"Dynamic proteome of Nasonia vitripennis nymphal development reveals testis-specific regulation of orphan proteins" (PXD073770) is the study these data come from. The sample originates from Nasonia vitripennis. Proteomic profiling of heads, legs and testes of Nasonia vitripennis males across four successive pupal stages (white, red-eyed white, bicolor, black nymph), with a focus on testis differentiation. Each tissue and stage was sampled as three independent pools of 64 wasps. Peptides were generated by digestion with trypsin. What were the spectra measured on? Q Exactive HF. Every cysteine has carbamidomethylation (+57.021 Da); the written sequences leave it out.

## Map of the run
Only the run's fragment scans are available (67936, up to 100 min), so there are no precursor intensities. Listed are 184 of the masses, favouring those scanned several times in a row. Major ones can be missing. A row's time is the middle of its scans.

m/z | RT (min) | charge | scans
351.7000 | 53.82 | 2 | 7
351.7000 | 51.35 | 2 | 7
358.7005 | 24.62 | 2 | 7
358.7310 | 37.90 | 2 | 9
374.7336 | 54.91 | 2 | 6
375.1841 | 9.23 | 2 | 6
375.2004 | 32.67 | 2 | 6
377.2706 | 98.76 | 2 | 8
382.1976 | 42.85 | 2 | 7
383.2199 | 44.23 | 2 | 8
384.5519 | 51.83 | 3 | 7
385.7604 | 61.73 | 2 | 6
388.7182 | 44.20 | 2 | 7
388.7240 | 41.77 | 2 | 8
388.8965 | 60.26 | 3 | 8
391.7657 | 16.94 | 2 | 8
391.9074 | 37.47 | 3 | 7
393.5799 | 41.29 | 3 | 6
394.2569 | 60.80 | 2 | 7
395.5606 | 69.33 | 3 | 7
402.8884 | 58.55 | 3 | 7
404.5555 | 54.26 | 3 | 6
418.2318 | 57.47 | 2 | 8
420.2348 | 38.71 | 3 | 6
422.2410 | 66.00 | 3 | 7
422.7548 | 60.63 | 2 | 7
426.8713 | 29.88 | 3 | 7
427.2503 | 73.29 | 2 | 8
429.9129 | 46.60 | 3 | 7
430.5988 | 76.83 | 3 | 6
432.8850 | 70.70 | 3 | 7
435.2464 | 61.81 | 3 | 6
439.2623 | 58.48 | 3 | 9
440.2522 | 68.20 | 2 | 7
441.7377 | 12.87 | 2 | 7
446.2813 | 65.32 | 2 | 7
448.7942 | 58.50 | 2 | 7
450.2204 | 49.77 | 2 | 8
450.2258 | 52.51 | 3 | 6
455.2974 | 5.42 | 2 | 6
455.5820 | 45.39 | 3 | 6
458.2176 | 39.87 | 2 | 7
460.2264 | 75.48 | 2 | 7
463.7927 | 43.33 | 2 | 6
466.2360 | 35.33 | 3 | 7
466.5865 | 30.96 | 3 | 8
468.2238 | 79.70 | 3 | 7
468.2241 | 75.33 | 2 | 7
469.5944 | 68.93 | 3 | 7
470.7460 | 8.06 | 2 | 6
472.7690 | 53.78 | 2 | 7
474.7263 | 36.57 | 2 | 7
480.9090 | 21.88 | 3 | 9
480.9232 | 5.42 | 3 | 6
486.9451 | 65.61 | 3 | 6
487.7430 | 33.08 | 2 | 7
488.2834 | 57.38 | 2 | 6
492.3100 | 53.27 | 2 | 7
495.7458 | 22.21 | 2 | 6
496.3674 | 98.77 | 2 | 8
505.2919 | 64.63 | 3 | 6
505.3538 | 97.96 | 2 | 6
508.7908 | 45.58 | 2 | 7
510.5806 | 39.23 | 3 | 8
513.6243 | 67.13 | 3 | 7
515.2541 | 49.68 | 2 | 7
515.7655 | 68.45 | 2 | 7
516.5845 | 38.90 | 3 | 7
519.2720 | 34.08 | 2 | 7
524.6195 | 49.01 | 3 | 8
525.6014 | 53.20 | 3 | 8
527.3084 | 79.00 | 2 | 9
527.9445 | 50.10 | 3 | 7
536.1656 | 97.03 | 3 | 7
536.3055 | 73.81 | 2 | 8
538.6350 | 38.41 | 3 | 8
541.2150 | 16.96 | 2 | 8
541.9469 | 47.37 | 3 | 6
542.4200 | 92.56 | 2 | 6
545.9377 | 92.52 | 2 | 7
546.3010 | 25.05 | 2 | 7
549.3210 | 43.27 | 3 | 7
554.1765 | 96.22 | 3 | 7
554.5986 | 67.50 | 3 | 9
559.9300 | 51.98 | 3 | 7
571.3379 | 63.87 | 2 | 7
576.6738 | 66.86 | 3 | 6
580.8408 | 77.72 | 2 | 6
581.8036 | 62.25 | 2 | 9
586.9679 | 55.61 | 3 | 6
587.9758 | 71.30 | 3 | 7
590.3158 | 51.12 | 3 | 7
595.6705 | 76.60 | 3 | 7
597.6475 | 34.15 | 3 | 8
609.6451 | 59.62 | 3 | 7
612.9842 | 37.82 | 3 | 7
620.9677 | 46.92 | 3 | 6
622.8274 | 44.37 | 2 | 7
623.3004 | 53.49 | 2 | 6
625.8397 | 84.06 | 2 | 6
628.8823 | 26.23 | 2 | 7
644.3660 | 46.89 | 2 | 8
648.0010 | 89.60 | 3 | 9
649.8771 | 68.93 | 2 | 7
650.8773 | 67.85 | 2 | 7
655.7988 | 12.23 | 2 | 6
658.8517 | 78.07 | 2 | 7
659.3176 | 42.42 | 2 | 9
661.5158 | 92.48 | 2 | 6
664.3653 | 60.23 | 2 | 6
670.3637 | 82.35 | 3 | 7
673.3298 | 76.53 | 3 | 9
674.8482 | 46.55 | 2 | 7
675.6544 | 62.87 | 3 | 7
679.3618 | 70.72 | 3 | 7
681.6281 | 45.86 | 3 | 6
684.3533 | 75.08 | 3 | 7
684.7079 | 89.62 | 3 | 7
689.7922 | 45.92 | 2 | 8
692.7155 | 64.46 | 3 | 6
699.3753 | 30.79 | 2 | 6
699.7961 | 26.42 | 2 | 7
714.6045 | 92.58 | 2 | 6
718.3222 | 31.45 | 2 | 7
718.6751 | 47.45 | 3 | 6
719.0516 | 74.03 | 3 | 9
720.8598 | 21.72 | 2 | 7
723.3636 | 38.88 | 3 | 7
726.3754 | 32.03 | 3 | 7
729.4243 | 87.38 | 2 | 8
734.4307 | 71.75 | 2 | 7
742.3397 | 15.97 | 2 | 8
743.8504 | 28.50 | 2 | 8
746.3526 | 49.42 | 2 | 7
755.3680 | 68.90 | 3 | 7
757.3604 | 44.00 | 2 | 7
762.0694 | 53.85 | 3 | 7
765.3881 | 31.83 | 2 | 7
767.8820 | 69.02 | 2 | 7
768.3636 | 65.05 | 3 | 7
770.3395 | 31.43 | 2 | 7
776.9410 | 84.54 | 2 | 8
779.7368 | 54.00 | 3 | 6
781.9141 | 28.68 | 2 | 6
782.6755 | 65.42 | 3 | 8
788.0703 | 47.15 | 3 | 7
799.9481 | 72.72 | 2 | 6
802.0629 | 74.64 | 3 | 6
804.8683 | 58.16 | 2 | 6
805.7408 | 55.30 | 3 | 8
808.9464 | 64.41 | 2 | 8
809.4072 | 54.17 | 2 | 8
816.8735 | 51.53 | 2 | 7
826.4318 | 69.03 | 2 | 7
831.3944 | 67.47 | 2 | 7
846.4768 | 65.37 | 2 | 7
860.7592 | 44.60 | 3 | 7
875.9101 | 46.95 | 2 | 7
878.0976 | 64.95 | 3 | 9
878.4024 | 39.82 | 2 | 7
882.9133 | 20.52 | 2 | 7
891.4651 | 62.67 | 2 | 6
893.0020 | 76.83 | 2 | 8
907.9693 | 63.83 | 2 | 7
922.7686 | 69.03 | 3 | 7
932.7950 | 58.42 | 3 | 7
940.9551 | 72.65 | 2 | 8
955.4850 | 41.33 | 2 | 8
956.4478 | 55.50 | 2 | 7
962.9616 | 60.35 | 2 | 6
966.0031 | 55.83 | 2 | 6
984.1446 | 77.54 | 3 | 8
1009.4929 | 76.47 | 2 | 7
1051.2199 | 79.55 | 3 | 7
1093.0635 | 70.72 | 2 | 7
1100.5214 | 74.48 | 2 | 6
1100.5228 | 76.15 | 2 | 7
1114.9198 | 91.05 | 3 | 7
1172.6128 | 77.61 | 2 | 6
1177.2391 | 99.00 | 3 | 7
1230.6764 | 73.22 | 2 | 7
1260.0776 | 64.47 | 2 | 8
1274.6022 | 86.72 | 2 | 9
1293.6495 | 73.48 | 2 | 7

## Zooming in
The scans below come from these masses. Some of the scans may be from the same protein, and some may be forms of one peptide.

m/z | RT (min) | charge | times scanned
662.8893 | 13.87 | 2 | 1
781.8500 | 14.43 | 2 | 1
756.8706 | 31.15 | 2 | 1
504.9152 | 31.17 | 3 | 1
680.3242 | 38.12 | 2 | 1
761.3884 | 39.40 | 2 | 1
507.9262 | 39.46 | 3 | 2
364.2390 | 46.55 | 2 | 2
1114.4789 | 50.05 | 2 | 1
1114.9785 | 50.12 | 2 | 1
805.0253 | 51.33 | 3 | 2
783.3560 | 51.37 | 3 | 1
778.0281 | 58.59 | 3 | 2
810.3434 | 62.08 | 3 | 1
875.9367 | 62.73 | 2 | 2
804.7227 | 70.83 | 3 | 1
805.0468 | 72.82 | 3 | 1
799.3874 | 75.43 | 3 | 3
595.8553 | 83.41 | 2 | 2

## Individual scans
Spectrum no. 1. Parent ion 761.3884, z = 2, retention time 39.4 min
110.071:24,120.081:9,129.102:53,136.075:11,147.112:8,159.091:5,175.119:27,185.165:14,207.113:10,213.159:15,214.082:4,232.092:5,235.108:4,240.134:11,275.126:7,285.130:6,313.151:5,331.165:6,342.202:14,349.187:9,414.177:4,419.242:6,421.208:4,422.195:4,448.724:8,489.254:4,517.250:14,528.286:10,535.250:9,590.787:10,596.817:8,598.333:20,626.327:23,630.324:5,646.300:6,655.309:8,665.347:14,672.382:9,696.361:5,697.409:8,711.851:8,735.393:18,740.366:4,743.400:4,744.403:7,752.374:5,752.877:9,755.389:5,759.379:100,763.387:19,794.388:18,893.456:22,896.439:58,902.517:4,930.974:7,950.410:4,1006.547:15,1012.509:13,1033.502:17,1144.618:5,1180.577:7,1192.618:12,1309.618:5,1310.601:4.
Interpretation: VLEFHHPNEMLR [99%]
Protein: Glutamate decarboxylase (A0A7M7J4X6)
Peak assignments: 110.07 = imm H | 120.08 = imm F | 175.12 = y1 | 185.17 = a2 | 213.16 = b2 | 275.13 = HH internal | 342.20 = b3 | 414.18 = EFH internal | 419.24 = y3 | 422.20 = FHH internal | 448.72 = y7++ | 517.25 = y8++ | 590.79 = y9++ | 598.33 = a5 | 626.33 = b5 | 646.30 = y10-H2O++ | 655.31 = y10++ | 711.85 = y11++ | 735.39 = a6 | 752.37 = precursor-H2O++ | 752.88 = precursor-NH3++ | 759.38 = y6 | 763.39 = b6 | 896.44 = y7 | 1033.50 = y8 | 1180.58 = y9 | 1309.62 = y10

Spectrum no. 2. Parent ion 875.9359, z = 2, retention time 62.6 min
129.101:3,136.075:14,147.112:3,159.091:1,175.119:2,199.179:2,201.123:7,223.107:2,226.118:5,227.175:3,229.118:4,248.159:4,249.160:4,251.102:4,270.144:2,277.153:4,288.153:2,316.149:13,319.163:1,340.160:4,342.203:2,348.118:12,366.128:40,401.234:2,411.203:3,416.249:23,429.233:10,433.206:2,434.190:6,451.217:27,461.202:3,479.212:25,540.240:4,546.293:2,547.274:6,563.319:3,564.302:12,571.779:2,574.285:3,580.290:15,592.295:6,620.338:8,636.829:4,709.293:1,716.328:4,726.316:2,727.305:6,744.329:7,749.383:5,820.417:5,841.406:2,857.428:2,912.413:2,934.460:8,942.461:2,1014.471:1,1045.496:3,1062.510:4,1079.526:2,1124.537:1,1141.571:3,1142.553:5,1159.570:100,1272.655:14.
Interpretation: YSDILPQNAEGFPATK [99%]
Protein: Glutamate decarboxylase (A0A7M7J4X6)
Peak assignments: 129.10 = y1-H2O | 136.08 = imm Y | 147.11 = y1 | 199.18 = IL-CO internal | 201.12 = DI-CO internal | 223.11 = a2 | 226.12 = PQ internal | 227.18 = IL internal | 229.12 = DI internal | 248.16 = y2 | 251.10 = b2 | 270.14 = PAT internal | 316.15 = SDI internal | 340.16 = PQN internal | 342.20 = DIL internal | 348.12 = b3-H2O | 366.13 = b3 | 416.25 = y4 | 429.23 = SDIL internal | 451.22 = a4 | 461.20 = b4-H2O | 479.21 = b4 | 540.24 = PQNAE internal | 546.29 = y5-NH3 | 563.32 = y5 | 564.30 = a5 | 571.78 = y11-NH3++ | 574.29 = b5-H2O | 580.29 = y11++ | 592.30 = b5 | 620.34 = y6 | 636.83 = y12++ | 749.38 = y7 | 820.42 = y8 | 934.46 = y9 | 1045.50 = y10-NH3 | 1062.51 = y10 | 1142.55 = y11-NH3 | 1159.57 = y11 | 1272.66 = y12

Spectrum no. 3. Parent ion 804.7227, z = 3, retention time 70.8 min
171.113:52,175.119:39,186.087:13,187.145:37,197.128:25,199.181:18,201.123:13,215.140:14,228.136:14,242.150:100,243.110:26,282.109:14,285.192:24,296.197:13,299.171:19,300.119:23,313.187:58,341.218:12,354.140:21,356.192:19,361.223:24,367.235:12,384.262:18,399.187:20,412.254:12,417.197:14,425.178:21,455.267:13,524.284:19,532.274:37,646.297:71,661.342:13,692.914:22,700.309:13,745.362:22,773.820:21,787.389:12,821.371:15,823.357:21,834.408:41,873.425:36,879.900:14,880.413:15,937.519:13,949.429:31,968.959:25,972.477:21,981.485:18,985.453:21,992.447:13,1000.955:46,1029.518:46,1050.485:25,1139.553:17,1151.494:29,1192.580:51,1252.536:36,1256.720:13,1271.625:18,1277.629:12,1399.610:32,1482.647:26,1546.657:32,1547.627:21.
Interpretation: GLAAVGGQLVM[Oxidation]FTSDQCHYSVR [99%]
Protein: Glutamate decarboxylase (A0A7M7J4X6)
Peak assignments: 171.11 = b2 | 175.12 = y1 | 186.09 = GQ internal | 228.14 = AVG internal | 242.15 = b3 | 243.11 = GGQ internal | 285.19 = a4 | 299.17 = GQL internal | 313.19 = b4 | 341.22 = QLV internal | 356.19 = GGQL internal | 361.22 = y3 | 384.26 = a5 | 412.25 = b5 | 524.28 = y4 | 661.34 = y5 | 700.31 = y11++ | 773.82 = y12++ | 821.37 = y6 | 823.36 = y13++ | 879.90 = y14++ | 949.43 = y7 | 968.96 = y17-CH4SO++ | 992.45 = y17-NH3++ | 1000.96 = y17++ | 1050.49 = y18++ | 1151.49 = y9 | 1252.54 = y10 | 1399.61 = y11 | 1482.65 = y12-CH4SO | 1546.66 = y12

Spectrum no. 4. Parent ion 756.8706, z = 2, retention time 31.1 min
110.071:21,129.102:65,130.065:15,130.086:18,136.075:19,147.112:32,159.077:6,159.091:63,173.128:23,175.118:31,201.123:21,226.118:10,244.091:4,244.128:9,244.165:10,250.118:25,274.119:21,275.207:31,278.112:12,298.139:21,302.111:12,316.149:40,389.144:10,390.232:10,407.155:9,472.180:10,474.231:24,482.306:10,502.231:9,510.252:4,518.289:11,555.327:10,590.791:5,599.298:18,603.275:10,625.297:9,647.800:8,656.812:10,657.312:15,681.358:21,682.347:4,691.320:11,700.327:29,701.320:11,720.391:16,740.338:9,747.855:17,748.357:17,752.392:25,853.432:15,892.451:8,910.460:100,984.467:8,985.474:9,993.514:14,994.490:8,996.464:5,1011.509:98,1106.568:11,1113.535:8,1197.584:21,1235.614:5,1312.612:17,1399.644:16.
Interpretation: ISDWTGTAYQDKK [99%]
Protein: Eukaryotic translation initiation factor 3 subunit D (K7IM66)
Peak assignments: 129.10 = y1-H2O | 130.09 = y1-NH3 | 136.08 = imm Y | 147.11 = y1 | 159.08 = TG internal | 159.09 = imm W | 173.13 = a2 | 201.12 = b2 | 244.09 = QD internal | 244.13 = DK internal | 274.12 = DW-CO internal | 275.21 = y2 | 298.14 = b3-H2O | 302.11 = DW internal | 316.15 = b3 | 389.14 = SDW internal | 390.23 = y3 | 407.16 = YQD internal | 474.23 = a4 | 502.23 = b4 | 518.29 = y4 | 590.79 = y10-NH3++ | 599.30 = y10++ | 603.28 = b5 | 647.80 = y11-H2O++ | 656.81 = y11++ | 657.31 = y11++ iso1 | 681.36 = y5 | 691.32 = y12-H2O++ | 700.33 = y12++ | 747.86 = precursor-H2O++ | 748.36 = precursor-NH3++ | 752.39 = y6 | 853.43 = y7 | 892.45 = y8-H2O | 910.46 = y8 | 994.49 = y9-NH3 | 1011.51 = y9 | 1197.58 = y10 | 1312.61 = y11 | 1399.64 = y12

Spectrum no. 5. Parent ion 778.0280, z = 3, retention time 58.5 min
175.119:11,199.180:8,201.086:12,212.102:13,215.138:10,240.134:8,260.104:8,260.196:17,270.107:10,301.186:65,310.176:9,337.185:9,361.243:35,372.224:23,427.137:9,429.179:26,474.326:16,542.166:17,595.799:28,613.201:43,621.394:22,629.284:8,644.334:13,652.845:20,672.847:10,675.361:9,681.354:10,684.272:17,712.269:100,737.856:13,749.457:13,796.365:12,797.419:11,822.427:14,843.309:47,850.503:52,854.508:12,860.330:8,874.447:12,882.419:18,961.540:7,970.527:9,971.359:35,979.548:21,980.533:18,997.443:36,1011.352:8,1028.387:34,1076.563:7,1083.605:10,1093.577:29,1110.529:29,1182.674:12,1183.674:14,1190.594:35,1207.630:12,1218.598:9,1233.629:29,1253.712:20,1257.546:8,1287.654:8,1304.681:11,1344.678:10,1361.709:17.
Interpretation: CEHDAVMQGPNNETQFLTIK [99%]
Protein: Eukaryotic translation initiation factor 3 subunit D (K7IM66)
Peak assignments: 212.10 = PN internal | 215.14 = LT internal | 260.10 = MQ internal | 260.20 = y2 | 361.24 = y3 | 427.14 = b3 | 474.33 = y4 | 542.17 = b4 | 595.80 = y10-NH3++ | 613.20 = b5 | 621.39 = y5 | 644.33 = y11-NH3++ | 652.85 = y11++ | 672.85 = y12-NH3++ | 681.35 = y12++ | 684.27 = a6 | 712.27 = b6 | 749.46 = y6 | 843.31 = b7 | 850.50 = y7 | 961.54 = y8-H2O | 971.36 = b8 | 979.55 = y8 | 1011.35 = b9-NH3 | 1028.39 = b9 | 1076.56 = y9-NH3 | 1093.58 = y9 | 1190.59 = y10-NH3 | 1207.63 = y10 | 1287.65 = y11-NH3 | 1304.68 = y11 | 1344.68 = y12-NH3 | 1361.71 = y12
Looks chimeric with: KELSEIAQAIVAPGK, 2+, precursor 777.45. Ions: 301.19 = y3 | 372.22 = y4 | 854.51 = y9 | 1083.61 = b10 | 1182.67 = b11 | 1253.71 = b12

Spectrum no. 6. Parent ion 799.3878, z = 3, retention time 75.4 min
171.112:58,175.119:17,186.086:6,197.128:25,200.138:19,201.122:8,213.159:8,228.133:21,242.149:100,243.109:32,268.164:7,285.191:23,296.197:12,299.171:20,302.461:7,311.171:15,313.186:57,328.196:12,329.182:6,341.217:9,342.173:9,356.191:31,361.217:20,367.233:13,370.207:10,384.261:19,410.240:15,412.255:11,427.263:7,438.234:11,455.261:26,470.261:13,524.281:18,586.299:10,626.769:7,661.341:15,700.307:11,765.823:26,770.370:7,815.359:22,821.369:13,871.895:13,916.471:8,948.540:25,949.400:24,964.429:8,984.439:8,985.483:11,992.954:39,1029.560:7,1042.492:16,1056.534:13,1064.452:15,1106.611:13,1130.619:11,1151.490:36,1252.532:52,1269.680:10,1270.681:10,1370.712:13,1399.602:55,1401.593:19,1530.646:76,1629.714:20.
Relative to scan 3, this peptide measures about 16.00 Da lighter. Recurring here: that scan's y3, y4, y5, y6, y9, y10, y11 and y11++. Shifted by that mass, divided by the ion's charge: that scan's y12 to 1530.65, y12++ to 765.82, y13++ to 815.36, y14++ to 871.90, y17++ to 992.95.
Interpretation: GLAAVGGQLVMFTSDQCHYSVR [99%]
Protein: Glutamate decarboxylase (A0A7M7J4X6)
Peak assignments: 171.11 = b2 | 175.12 = y1 | 186.09 = GQ internal | 213.16 = LV internal | 228.13 = AVG internal | 242.15 = b3 | 243.11 = GGQ internal | 285.19 = a4 | 299.17 = GQL internal | 313.19 = b4 | 341.22 = QLV internal | 356.19 = GGQL internal | 361.22 = y3 | 384.26 = a5 | 412.26 = b5 | 524.28 = y4 | 626.77 = y10++ | 661.34 = y5 | 700.31 = y11++ | 765.82 = y12++ | 815.36 = y13++ | 821.37 = y6 | 871.90 = y14++ | 964.43 = y16++ | 984.44 = y17-NH3++ | 992.95 = y17++ | 1042.49 = y18++ | 1064.45 = y8 | 1151.49 = y9 | 1252.53 = y10 | 1399.60 = y11 | 1530.65 = y12 | 1629.71 = y13

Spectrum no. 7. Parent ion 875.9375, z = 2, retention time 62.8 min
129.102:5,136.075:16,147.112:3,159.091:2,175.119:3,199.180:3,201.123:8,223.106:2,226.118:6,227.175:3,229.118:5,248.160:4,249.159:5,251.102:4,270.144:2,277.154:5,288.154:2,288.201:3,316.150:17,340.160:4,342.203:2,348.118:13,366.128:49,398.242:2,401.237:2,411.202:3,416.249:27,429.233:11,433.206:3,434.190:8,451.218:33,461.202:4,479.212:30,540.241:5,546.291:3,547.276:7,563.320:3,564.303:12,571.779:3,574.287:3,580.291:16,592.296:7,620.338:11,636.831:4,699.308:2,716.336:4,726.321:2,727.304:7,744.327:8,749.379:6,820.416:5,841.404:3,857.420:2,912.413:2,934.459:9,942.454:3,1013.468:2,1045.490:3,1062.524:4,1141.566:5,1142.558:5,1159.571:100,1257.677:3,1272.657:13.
The same precursor as scan 2 and at about the same time. Shared peaks include that scan's y7, y8, y9, y10, y11, y11++, y12 and y12++.
Interpretation: YSDILPQNAEGFPATK [99%]
Protein: Glutamate decarboxylase (A0A7M7J4X6)
Peak assignments: 129.10 = y1-H2O | 136.08 = imm Y | 147.11 = y1 | 199.18 = IL-CO internal | 201.12 = DI-CO internal | 223.11 = a2 | 226.12 = PQ internal | 227.18 = IL internal | 229.12 = DI internal | 248.16 = y2 | 251.10 = b2 | 270.14 = PAT internal | 316.15 = SDI internal | 340.16 = PQN internal | 342.20 = DIL internal | 348.12 = b3-H2O | 366.13 = b3 | 398.24 = y4-H2O | 416.25 = y4 | 429.23 = SDIL internal | 451.22 = a4 | 461.20 = b4-H2O | 479.21 = b4 | 540.24 = PQNAE internal | 546.29 = y5-NH3 | 563.32 = y5 | 564.30 = a5 | 571.78 = y11-NH3++ | 574.29 = b5-H2O | 580.29 = y11++ | 592.30 = b5 | 620.34 = y6 | 636.83 = y12++ | 749.38 = y7 | 820.42 = y8 | 934.46 = y9 | 1045.49 = y10-NH3 | 1062.52 = y10 | 1141.57 = y11-H2O | 1159.57 = y11 | 1272.66 = y12

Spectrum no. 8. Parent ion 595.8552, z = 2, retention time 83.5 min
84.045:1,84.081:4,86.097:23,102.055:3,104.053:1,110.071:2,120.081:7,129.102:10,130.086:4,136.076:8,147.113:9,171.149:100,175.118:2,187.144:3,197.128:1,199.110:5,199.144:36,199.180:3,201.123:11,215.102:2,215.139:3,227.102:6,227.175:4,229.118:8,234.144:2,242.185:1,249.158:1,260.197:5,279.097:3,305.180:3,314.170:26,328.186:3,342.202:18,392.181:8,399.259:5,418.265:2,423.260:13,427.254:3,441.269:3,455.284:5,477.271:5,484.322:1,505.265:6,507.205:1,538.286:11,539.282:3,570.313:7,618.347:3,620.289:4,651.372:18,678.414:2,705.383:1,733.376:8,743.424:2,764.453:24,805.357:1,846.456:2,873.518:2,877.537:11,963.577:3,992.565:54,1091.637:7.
Interpretation: VVDILLDYIK [99%]
Protein: Glutamate decarboxylase (A0A7M7J4X6)
Peak assignments: 84.08 = imm K-NH3 | 86.10 = imm L/I | 129.10 = y1-H2O | 130.09 = y1-NH3 | 136.08 = imm Y | 147.11 = y1 | 171.15 = a2 | 199.14 = b2 | 199.18 = IL-CO internal | 201.12 = DI-CO internal | 215.10 = VD internal | 227.18 = IL internal | 229.12 = DI internal | 242.19 = y2-H2O | 260.20 = y2 | 279.10 = DY internal | 314.17 = b3 | 328.19 = VDI internal | 342.20 = DIL internal | 392.18 = LDY internal | 399.26 = a4 | 423.26 = y3 | 427.25 = b4 | 441.27 = VDIL internal | 455.28 = DILL internal | 505.27 = LLDY internal | 538.29 = y4 | 651.37 = y5 | 764.45 = y6 | 877.54 = y7 | 992.57 = y8 | 1091.64 = y9

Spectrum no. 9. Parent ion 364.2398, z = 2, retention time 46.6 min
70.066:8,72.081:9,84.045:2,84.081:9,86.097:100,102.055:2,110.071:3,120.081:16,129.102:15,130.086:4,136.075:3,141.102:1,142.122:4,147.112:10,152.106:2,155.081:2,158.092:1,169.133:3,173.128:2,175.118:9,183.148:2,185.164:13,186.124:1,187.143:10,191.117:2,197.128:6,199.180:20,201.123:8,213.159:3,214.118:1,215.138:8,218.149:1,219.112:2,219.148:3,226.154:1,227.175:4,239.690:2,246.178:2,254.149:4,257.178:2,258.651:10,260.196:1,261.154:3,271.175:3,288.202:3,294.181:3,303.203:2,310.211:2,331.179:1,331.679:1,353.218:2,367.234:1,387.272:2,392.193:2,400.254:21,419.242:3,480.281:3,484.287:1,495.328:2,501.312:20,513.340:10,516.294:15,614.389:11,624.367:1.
Interpretation: LTLPGVK [99%]
Protein: Eukaryotic translation initiation factor 3 subunit D (K7IM66)
Peak assignments: 70.07 = imm P | 72.08 = imm V | 84.08 = imm K-NH3 | 86.10 = imm L/I | 129.10 = y1-H2O | 130.09 = y1-NH3 | 147.11 = y1 | 155.08 = PG internal | 187.14 = a2 | 197.13 = b2-H2O | 215.14 = b2 | 246.18 = y2 | 254.15 = PGV internal | 257.18 = y5++ | 303.20 = y3 | 310.21 = b3-H2O | 367.23 = LPGV internal | 400.25 = y4 | 513.34 = y5 | 614.39 = y6

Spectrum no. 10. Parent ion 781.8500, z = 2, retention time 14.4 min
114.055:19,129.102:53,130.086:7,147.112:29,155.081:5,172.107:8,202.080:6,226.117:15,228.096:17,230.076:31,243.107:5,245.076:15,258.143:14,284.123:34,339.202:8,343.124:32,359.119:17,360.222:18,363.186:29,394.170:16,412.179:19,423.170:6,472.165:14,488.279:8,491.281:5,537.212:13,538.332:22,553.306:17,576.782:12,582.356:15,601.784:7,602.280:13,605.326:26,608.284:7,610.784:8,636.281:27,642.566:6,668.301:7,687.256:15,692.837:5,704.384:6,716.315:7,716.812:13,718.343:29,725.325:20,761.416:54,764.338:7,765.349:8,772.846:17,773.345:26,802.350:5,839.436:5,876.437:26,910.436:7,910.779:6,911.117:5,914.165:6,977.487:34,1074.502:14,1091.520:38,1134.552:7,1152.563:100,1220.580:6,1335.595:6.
Interpretation: [Acetyl]-ANDENTDGVNKSEK [99%]
Protein: Eukaryotic translation initiation factor 3 subunit D (K7IM66)
Peak assignments: 114.06 = b1 | 129.10 = y1-H2O | 130.09 = y1-NH3 | 147.11 = y1 | 202.08 = ND-CO internal | 228.10 = b2 | 230.08 = ND internal | 245.08 = DE internal | 258.14 = y2-H2O | 343.12 = b3 | 359.12 = NDE internal | 363.19 = y3 | 472.17 = b4 | 491.28 = y4 | 601.78 = y11-H2O++ | 602.28 = y11-NH3++ | 605.33 = y5 | 610.78 = y11++ | 668.30 = y12++ | 687.26 = b6 | 704.38 = y6 | 716.32 = y13-H2O++ | 716.81 = y13-NH3++ | 725.33 = y13++ | 761.42 = y7 | 772.85 = precursor-H2O++ | 773.35 = precursor-NH3++ | 876.44 = y8 | 977.49 = y9 | 1074.50 = y10-NH3 | 1091.52 = y10 | 1220.58 = y11 | 1335.60 = y12
Looks chimeric with: AGPGEPSEATNPHTAK, 2+, precursor 782.37. Ions: 226.12 = b3 | 412.18 = b5 | 553.31 = y5 | 839.44 = y8 | 1152.56 = y11

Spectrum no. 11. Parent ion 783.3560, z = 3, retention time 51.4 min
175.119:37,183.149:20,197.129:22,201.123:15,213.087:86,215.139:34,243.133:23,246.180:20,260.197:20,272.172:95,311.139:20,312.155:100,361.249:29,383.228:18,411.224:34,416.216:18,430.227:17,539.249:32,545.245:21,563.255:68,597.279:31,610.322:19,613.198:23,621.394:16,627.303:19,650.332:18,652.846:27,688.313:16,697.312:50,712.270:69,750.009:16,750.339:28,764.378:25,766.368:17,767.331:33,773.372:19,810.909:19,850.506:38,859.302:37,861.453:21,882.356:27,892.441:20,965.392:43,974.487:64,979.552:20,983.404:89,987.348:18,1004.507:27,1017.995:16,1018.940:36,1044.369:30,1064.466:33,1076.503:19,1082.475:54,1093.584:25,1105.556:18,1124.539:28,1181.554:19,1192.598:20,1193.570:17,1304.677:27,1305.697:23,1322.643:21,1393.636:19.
Compared with scan 5, the neutral mass is about 15.98 Da heavier. Shared peaks include that scan's y2, y3, y5, y7, y8, y9, y11 and y11++. Moved by the same mass: that scan's b7 to 859.30, b8 to 987.35, b9 to 1044.37.
Interpretation: CEHDAVM[Oxidation]QGPNNETQFLTIK [99%]
Protein: Eukaryotic translation initiation factor 3 subunit D (K7IM66)
Peak assignments: 260.20 = y2 | 361.25 = y3 | 613.20 = b5 | 621.39 = y5 | 652.85 = y11++ | 712.27 = b6 | 850.51 = y7 | 859.30 = b7 | 979.55 = y8 | 987.35 = b8 | 1044.37 = b9 | 1093.58 = y9 | 1304.68 = y11

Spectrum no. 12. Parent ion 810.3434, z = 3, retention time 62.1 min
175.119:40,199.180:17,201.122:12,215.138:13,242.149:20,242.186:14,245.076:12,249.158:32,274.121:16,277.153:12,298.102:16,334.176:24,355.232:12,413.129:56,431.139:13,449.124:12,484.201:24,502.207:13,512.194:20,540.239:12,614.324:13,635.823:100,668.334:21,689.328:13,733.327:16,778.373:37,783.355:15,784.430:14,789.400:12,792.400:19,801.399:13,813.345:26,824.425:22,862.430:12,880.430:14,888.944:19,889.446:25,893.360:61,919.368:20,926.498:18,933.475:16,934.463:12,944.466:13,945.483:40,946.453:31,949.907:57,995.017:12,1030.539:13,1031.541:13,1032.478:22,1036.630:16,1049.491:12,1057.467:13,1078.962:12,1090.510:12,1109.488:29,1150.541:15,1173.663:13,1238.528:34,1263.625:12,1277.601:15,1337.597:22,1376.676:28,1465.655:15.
Interpretation: EGEDVLCCGAVEYYDKSYDR picked at isotope +1 [99%]
Protein: Eukaryotic translation initiation factor 3 subunit D (K7IM66)
Peak assignments: 175.12 = y1 | 298.10 = b3-H2O | 413.13 = b4-H2O | 431.14 = b4 | 449.12 = CCGA internal | 512.19 = b5-H2O | 540.24 = y4 | 668.33 = y5 | 733.33 = y12++ | 783.36 = y6 | 813.35 = y13++ | 893.36 = y14++ | 949.91 = y15++ | 1109.49 = y8 | 1238.53 = y9 | 1337.60 = y10 | 1465.66 = y12

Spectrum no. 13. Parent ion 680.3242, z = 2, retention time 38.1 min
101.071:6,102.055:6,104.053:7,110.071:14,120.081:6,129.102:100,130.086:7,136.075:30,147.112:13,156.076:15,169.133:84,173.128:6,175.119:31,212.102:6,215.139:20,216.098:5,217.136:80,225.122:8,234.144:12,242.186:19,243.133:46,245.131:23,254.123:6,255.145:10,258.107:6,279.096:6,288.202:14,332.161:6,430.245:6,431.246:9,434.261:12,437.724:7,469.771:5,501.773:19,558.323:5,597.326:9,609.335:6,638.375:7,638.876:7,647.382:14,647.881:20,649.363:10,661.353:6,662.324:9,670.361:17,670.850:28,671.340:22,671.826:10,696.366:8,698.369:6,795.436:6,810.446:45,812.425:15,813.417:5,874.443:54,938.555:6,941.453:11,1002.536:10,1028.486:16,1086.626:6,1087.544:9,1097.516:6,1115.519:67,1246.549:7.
Interpretation: LMSSENTYSLSK [99%]
Protein: Glutamate decarboxylase (A0A7M7J4X6)
Peak assignments: 102.06 = imm E | 104.05 = imm M | 129.10 = y1-H2O | 130.09 = y1-NH3 | 136.08 = imm Y | 147.11 = y1 | 217.14 = a2 | 234.14 = y2 | 245.13 = b2 | 332.16 = b3 | 434.26 = y4 | 597.33 = y5 | 698.37 = y6 | 941.45 = y8 | 1028.49 = y9 | 1097.52 = y10-H2O | 1115.52 = y10 | 1246.55 = y11

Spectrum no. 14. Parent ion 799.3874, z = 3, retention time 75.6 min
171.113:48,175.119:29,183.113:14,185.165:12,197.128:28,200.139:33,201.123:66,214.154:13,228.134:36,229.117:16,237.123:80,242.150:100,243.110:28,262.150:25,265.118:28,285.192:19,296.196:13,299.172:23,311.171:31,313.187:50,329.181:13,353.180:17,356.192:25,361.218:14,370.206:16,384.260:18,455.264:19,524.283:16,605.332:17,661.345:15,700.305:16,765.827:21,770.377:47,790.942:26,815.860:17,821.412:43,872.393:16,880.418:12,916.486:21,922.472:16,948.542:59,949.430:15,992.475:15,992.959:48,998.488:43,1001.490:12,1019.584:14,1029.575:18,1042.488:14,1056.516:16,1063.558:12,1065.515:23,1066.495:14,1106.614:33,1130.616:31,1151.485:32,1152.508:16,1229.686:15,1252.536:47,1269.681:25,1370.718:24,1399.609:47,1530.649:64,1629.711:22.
The same precursor as scan 6 and at about the same time. Recurring here: that scan's y10, y11, y11++, y12, y12++, y13, y17++ and y18++.
Interpretation: GLAAVGGQLVMFTSDQCHYSVR [99%]
Protein: Glutamate decarboxylase (A0A7M7J4X6)
Peak assignments: 171.11 = b2 | 175.12 = y1 | 214.15 = a3 | 228.13 = AVG internal | 242.15 = b3 | 243.11 = GGQ internal | 285.19 = a4 | 299.17 = GQL internal | 313.19 = b4 | 356.19 = GGQL internal | 361.22 = y3 | 524.28 = y4 | 661.35 = y5 | 700.31 = y11++ | 765.83 = y12++ | 949.43 = y7 | 992.96 = y17++ | 1042.49 = y18++ | 1151.49 = y9 | 1252.54 = y10 | 1399.61 = y11 | 1530.65 = y12 | 1629.71 = y13

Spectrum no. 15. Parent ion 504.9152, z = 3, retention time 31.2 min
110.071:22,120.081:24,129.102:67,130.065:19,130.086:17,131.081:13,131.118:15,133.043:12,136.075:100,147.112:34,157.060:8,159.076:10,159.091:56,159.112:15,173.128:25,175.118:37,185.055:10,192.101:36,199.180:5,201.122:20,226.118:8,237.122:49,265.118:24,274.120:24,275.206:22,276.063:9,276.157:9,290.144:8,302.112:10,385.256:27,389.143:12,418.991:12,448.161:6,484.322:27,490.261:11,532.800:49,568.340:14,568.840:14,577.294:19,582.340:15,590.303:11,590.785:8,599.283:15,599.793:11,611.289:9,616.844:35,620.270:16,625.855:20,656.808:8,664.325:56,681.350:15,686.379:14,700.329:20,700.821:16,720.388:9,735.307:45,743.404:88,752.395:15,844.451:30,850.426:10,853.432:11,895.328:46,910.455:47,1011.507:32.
The same neutral mass as scan 4, at another charge and at about the same time. The peaks in common include scan 4's y2, y5, y6, y7, y8, y9, y11++ and y12++.
Interpretation: ISDWTGTAYQDKK [99%]
Protein: Eukaryotic translation initiation factor 3 subunit D (K7IM66)
Peak assignments: 129.10 = y1-H2O | 130.09 = y1-NH3 | 136.08 = imm Y | 147.11 = y1 | 159.09 = imm W | 173.13 = a2 | 201.12 = b2 | 275.21 = y2 | 389.14 = SDW internal | 590.79 = y10-NH3++ | 656.81 = y11++ | 664.33 = y5-NH3 | 681.35 = y5 | 700.33 = y12++ | 752.40 = y6 | 853.43 = y7 | 910.46 = y8 | 1011.51 = y9
Looks chimeric with: YTGSDVPIR, 2+, precursor 504.26. Ions: 175.12 = y1 | 265.12 = b2 | 385.26 = y3 | 484.32 = y4 | 686.38 = y6 | 743.40 = y7 | 844.45 = y8

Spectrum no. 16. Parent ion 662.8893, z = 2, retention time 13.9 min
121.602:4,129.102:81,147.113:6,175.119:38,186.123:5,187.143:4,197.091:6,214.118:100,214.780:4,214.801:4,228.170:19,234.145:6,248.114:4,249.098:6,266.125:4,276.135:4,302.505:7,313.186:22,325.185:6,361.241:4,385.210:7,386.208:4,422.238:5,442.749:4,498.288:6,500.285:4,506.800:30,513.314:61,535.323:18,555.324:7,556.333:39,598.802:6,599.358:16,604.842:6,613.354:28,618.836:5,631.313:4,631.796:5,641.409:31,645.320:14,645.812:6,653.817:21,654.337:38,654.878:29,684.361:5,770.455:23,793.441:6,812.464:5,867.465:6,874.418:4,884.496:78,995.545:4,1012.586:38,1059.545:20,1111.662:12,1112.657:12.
Interpretation: VNVKNEKPLQR [99%]
Protein: Eukaryotic translation initiation factor 3 subunit D (K7IM66)
Peak assignments: 175.12 = y1 | 186.12 = a2 | 197.09 = b2-NH3 | 214.12 = b2 | 228.17 = VK internal | 313.19 = b3 | 442.75 = y7++ | 498.29 = y8-NH3++ | 500.29 = KNEK internal | 506.80 = y8++ | 513.31 = y4 | 555.32 = b5 | 556.33 = y9++ | 604.84 = y10-NH3++ | 613.35 = y10++ | 641.41 = y5 | 684.36 = b6 | 770.46 = y6 | 812.46 = b7 | 867.47 = y7-NH3 | 884.50 = y7 | 1012.59 = y8 | 1111.66 = y9 | 1112.66 = y9 iso1

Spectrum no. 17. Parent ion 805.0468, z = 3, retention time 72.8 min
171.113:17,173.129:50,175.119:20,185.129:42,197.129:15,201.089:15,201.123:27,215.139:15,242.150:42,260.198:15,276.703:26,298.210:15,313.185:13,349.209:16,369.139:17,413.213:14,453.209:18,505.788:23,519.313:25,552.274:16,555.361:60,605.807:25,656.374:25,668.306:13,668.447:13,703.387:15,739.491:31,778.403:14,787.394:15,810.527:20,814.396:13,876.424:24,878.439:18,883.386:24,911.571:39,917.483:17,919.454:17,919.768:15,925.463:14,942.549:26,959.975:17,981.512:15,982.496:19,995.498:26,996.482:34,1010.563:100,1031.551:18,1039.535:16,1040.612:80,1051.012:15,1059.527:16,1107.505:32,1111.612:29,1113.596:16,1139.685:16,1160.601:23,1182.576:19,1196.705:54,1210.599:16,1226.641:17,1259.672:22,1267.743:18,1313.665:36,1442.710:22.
Interpretation: not identified

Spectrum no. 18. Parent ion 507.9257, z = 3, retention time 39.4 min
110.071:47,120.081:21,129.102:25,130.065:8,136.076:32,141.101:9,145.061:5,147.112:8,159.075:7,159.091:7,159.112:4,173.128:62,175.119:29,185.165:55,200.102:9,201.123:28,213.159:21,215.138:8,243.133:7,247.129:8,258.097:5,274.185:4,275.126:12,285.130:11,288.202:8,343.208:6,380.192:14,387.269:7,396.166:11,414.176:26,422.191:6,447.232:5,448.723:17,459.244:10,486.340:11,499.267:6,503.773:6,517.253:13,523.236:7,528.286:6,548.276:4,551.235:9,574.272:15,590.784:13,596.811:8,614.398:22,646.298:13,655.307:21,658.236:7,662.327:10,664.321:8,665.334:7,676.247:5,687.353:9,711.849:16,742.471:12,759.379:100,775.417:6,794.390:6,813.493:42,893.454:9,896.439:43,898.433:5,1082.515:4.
The same neutral mass as scan 1, at another charge and at about the same time. The peaks in common include scan 1's y1, y6, y7, y7++, y8++, y9++, y10++ and y11++.
Interpretation: VLEFHHPNEMLR [99%]
Protein: Glutamate decarboxylase (A0A7M7J4X6)
Peak assignments: 110.07 = imm H | 120.08 = imm F | 175.12 = y1 | 185.17 = a2 | 213.16 = b2 | 215.14 = LE-CO internal | 243.13 = LE internal | 247.13 = HH-CO internal | 275.13 = HH internal | 288.20 = y2 | 380.19 = y6++ | 396.17 = EFH-H2O internal | 414.18 = EFH internal | 422.19 = FHH internal | 448.72 = y7++ | 517.25 = y8++ | 551.24 = EFHH internal | 590.78 = y9++ | 646.30 = y10-H2O++ | 655.31 = y10++ | 662.33 = y5 | 711.85 = y11++ | 759.38 = y6 | 896.44 = y7

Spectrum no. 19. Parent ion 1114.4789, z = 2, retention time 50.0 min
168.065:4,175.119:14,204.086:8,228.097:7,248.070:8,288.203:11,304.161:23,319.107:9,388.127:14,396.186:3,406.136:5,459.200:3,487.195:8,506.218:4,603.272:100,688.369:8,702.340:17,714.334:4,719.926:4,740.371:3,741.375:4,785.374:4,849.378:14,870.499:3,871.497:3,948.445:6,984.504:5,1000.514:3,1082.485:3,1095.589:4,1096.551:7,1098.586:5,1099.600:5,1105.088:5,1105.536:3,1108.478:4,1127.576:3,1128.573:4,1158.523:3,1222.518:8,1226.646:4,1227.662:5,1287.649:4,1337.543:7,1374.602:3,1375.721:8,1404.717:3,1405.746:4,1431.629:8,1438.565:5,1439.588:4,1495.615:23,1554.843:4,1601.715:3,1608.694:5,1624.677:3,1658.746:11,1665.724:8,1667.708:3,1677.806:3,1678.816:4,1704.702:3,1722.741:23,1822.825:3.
Interpretation: SCASVGGLGTDNCVM[Oxidation]VPSDER picked at isotope +1 [99%]
Protein: Glutamate decarboxylase (A0A7M7J4X6)
Peak assignments: 175.12 = y1 | 248.07 = b2 | 304.16 = y2 | 319.11 = b3 | 388.13 = b4-H2O | 406.14 = b4 | 487.20 = b5-H2O | 506.22 = y4 | 603.27 = y5 | 702.34 = y6 | 785.37 = y7-CH4SO | 849.38 = y7 | 948.45 = y8 | 1108.48 = y9 | 1158.52 = y10-CH4SO | 1222.52 = y10 | 1337.54 = y11 | 1374.60 = y12-CH4SO | 1495.62 = y13 | 1601.72 = y15-CH4SO | 1608.69 = y14 | 1624.68 = b16 | 1658.75 = y16-CH4SO | 1665.72 = y15 | 1704.70 = b17-NH3 | 1722.74 = y16

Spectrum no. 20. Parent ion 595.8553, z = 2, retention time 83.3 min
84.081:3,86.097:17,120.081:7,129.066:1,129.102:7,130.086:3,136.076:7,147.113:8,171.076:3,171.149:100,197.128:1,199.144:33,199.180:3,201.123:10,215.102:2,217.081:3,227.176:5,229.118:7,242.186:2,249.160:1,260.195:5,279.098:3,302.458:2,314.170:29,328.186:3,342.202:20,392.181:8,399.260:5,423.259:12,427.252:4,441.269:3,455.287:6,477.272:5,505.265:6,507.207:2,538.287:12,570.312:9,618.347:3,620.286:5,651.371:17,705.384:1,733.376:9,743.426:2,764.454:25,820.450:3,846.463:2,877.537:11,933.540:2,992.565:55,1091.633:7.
Same precursor as scan 8 and at about the same time. The peaks in common include scan 8's y2, y3, y4, y5, y6, y7, y8 and y9.
Interpretation: VVDILLDYIK [99%]
Protein: Glutamate decarboxylase (A0A7M7J4X6)
Peak assignments: 84.08 = imm K-NH3 | 86.10 = imm L/I | 129.10 = y1-H2O | 130.09 = y1-NH3 | 136.08 = imm Y | 147.11 = y1 | 171.15 = a2 | 199.14 = b2 | 199.18 = IL-CO internal | 201.12 = DI-CO internal | 215.10 = VD internal | 227.18 = IL internal | 229.12 = DI internal | 242.19 = y2-H2O | 260.20 = y2 | 279.10 = DY internal | 314.17 = b3 | 328.19 = VDI internal | 342.20 = DIL internal | 392.18 = LDY internal | 399.26 = a4 | 423.26 = y3 | 427.25 = b4 | 441.27 = VDIL internal | 455.29 = DILL internal | 505.27 = LLDY internal | 538.29 = y4 | 651.37 = y5 | 764.45 = y6 | 877.54 = y7 | 992.57 = y8 | 1091.63 = y9

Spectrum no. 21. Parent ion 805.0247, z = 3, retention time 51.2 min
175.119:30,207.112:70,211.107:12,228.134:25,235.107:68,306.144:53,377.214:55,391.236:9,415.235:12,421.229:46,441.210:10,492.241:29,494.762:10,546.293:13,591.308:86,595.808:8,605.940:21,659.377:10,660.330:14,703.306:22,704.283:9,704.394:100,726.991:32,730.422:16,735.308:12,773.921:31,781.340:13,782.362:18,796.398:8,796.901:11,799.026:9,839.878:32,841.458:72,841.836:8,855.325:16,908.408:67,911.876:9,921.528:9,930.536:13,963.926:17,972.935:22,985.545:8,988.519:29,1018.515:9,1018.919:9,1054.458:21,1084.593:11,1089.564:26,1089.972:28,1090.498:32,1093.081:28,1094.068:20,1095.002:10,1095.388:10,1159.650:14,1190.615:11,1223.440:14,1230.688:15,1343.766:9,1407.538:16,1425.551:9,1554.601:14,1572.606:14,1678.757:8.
Interpretation: AYAYEHDEDETTFHLVDTTR [99%]
Protein: Eukaryotic translation initiation factor 3 subunit D (K7IM66)
Peak assignments: 175.12 = y1 | 207.11 = a2 | 235.11 = b2 | 306.14 = b3 | 377.21 = y3 | 421.23 = y7++ | 492.24 = y4 | 494.76 = y8++ | 591.31 = y5 | 595.81 = y10++ | 660.33 = y11++ | 703.31 = y17+++ | 704.39 = y6 | 726.99 = y18+++ | 735.31 = b6 | 781.34 = y19+++ | 782.36 = y13++ | 799.03 = precursor-H2O+++ | 839.88 = y14++ | 841.46 = y7 | 855.33 = b14++ | 908.41 = y15++ | 911.88 = b15++ | 963.93 = y16-H2O++ | 972.94 = y16++ | 988.52 = y8 | 1018.92 = b17++ | 1054.46 = y17++ | 1089.56 = y9 | 1089.97 = y18++ | 1190.62 = y10 | 1223.44 = b10 | 1407.54 = b12-H2O | 1425.55 = b12 | 1554.60 = b13-H2O | 1572.61 = b13 | 1678.76 = y14

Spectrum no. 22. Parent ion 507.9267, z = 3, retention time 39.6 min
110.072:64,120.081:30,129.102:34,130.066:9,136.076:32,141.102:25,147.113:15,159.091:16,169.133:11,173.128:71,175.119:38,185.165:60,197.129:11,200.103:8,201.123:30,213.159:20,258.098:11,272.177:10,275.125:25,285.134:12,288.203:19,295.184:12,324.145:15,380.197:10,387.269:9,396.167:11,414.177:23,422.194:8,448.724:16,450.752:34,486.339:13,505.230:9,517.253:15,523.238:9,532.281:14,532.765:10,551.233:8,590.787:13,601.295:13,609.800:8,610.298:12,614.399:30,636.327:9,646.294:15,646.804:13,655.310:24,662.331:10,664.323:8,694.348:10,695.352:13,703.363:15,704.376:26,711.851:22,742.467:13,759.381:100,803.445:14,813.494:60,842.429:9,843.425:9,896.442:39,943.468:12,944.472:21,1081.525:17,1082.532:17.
The same precursor as scan 18 and at about the same time. Shared peaks include scan 18's y6, y6++, y7, y7++, y8++, y9++, y10++ and y11++.
Interpretation: VLEFHHPNEMLR [99%]
Protein: Glutamate decarboxylase (A0A7M7J4X6)
Peak assignments: 110.07 = imm H | 120.08 = imm F | 175.12 = y1 | 185.17 = a2 | 213.16 = b2 | 288.20 = y2 | 380.20 = y6++ | 396.17 = EFH-H2O internal | 414.18 = EFH internal | 422.19 = FHH internal | 448.72 = y7++ | 517.25 = y8++ | 551.23 = EFHH internal | 590.79 = y9++ | 655.31 = y10++ | 662.33 = y5 | 711.85 = y11++ | 759.38 = y6 | 842.43 = b7-H2O | 843.43 = b7-H2O iso1 | 896.44 = y7

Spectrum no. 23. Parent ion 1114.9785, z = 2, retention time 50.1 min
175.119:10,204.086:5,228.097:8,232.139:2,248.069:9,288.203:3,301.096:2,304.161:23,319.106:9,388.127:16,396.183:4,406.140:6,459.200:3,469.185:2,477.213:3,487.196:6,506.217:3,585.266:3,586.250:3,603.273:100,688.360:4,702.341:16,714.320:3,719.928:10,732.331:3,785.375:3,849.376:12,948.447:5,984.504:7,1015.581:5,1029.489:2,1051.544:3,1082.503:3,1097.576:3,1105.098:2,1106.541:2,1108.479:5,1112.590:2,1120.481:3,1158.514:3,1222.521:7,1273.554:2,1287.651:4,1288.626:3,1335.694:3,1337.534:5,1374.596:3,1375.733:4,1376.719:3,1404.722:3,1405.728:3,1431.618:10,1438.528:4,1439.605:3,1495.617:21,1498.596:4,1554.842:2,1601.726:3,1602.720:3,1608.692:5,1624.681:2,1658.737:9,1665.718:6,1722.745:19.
Interpretation: SCASVGGLGTDNCVM[Oxidation]VPSDER picked at isotope +2 [99%]
Protein: Glutamate decarboxylase (A0A7M7J4X6)
Peak assignments: 175.12 = y1 | 248.07 = b2 | 301.10 = b3-H2O | 304.16 = y2 | 319.11 = b3 | 388.13 = b4-H2O | 406.14 = b4 | 487.20 = b5-H2O | 506.22 = y4 | 585.27 = y5-H2O | 586.25 = y5-NH3 | 603.27 = y5 | 702.34 = y6 | 714.32 = b8-H2O | 732.33 = b8 | 785.38 = y7-CH4SO | 849.38 = y7 | 948.45 = y8 | 1108.48 = y9 | 1158.51 = y10-CH4SO | 1222.52 = y10 | 1273.55 = y11-CH4SO | 1337.53 = y11 | 1374.60 = y12-CH4SO | 1431.62 = y13-CH4SO | 1495.62 = y13 | 1601.73 = y15-CH4SO | 1602.72 = y15-CH4SO iso1 | 1608.69 = y14 | 1624.68 = b16 | 1658.74 = y16-CH4SO | 1665.72 = y15 | 1722.75 = y16

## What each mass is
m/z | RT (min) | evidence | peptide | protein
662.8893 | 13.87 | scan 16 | VNVKNEKPLQR | Eukaryotic translation initiation factor 3 subunit D (K7IM66)
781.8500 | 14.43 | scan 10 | [Acetyl]-ANDENTDGVNKSEK | Eukaryotic translation initiation factor 3 subunit D (K7IM66)
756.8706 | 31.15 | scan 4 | ISDWTGTAYQDKK | Eukaryotic translation initiation factor 3 subunit D (K7IM66)
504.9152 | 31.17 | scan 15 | ISDWTGTAYQDKK | Eukaryotic translation initiation factor 3 subunit D (K7IM66)
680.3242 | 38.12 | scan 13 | LMSSENTYSLSK | Glutamate decarboxylase (A0A7M7J4X6)
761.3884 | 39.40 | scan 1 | VLEFHHPNEMLR | Glutamate decarboxylase (A0A7M7J4X6)
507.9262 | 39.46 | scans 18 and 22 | VLEFHHPNEMLR | Glutamate decarboxylase (A0A7M7J4X6)
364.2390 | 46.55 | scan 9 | LTLPGVK | Eukaryotic translation initiation factor 3 subunit D (K7IM66)
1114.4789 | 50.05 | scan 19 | SCASVGGLGTDNCVM[Oxidation]VPSDER picked at isotope +1 | Glutamate decarboxylase (A0A7M7J4X6)
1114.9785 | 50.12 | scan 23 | SCASVGGLGTDNCVM[Oxidation]VPSDER picked at isotope +2 | Glutamate decarboxylase (A0A7M7J4X6)
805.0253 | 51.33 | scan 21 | AYAYEHDEDETTFHLVDTTR | Eukaryotic translation initiation factor 3 subunit D (K7IM66)
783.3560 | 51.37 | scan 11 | CEHDAVM[Oxidation]QGPNNETQFLTIK | Eukaryotic translation initiation factor 3 subunit D (K7IM66)
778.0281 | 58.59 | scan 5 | CEHDAVMQGPNNETQFLTIK | Eukaryotic translation initiation factor 3 subunit D (K7IM66)
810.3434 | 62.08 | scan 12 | EGEDVLCCGAVEYYDKSYDR picked at isotope +1 | Eukaryotic translation initiation factor 3 subunit D (K7IM66)
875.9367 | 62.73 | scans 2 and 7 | YSDILPQNAEGFPATK | Glutamate decarboxylase (A0A7M7J4X6)
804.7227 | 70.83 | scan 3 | GLAAVGGQLVM[Oxidation]FTSDQCHYSVR | Glutamate decarboxylase (A0A7M7J4X6)
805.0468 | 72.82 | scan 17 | unknown | -
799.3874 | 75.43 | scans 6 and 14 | GLAAVGGQLVMFTSDQCHYSVR | Glutamate decarboxylase (A0A7M7J4X6)
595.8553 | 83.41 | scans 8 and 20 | VVDILLDYIK | Glutamate decarboxylase (A0A7M7J4X6)

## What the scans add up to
- Scans 1, 2, 3, 6, 7, 8, 13, 14, 18, 19, 20, 22 and 23: 6 peptides of Glutamate decarboxylase (A0A7M7J4X6). These scans cover residues 32-43, 50-65, 71-80, 89-100 and 223-265 of its 543 residues.
- Scans 4, 5, 9, 10, 11, 12, 15, 16 and 21: 7 peptides of Eukaryotic translation initiation factor 3 subunit D (K7IM66). These scans cover residues 2-15, 60-72, 88-107, 193-230 and 385-404 of its 558 residues.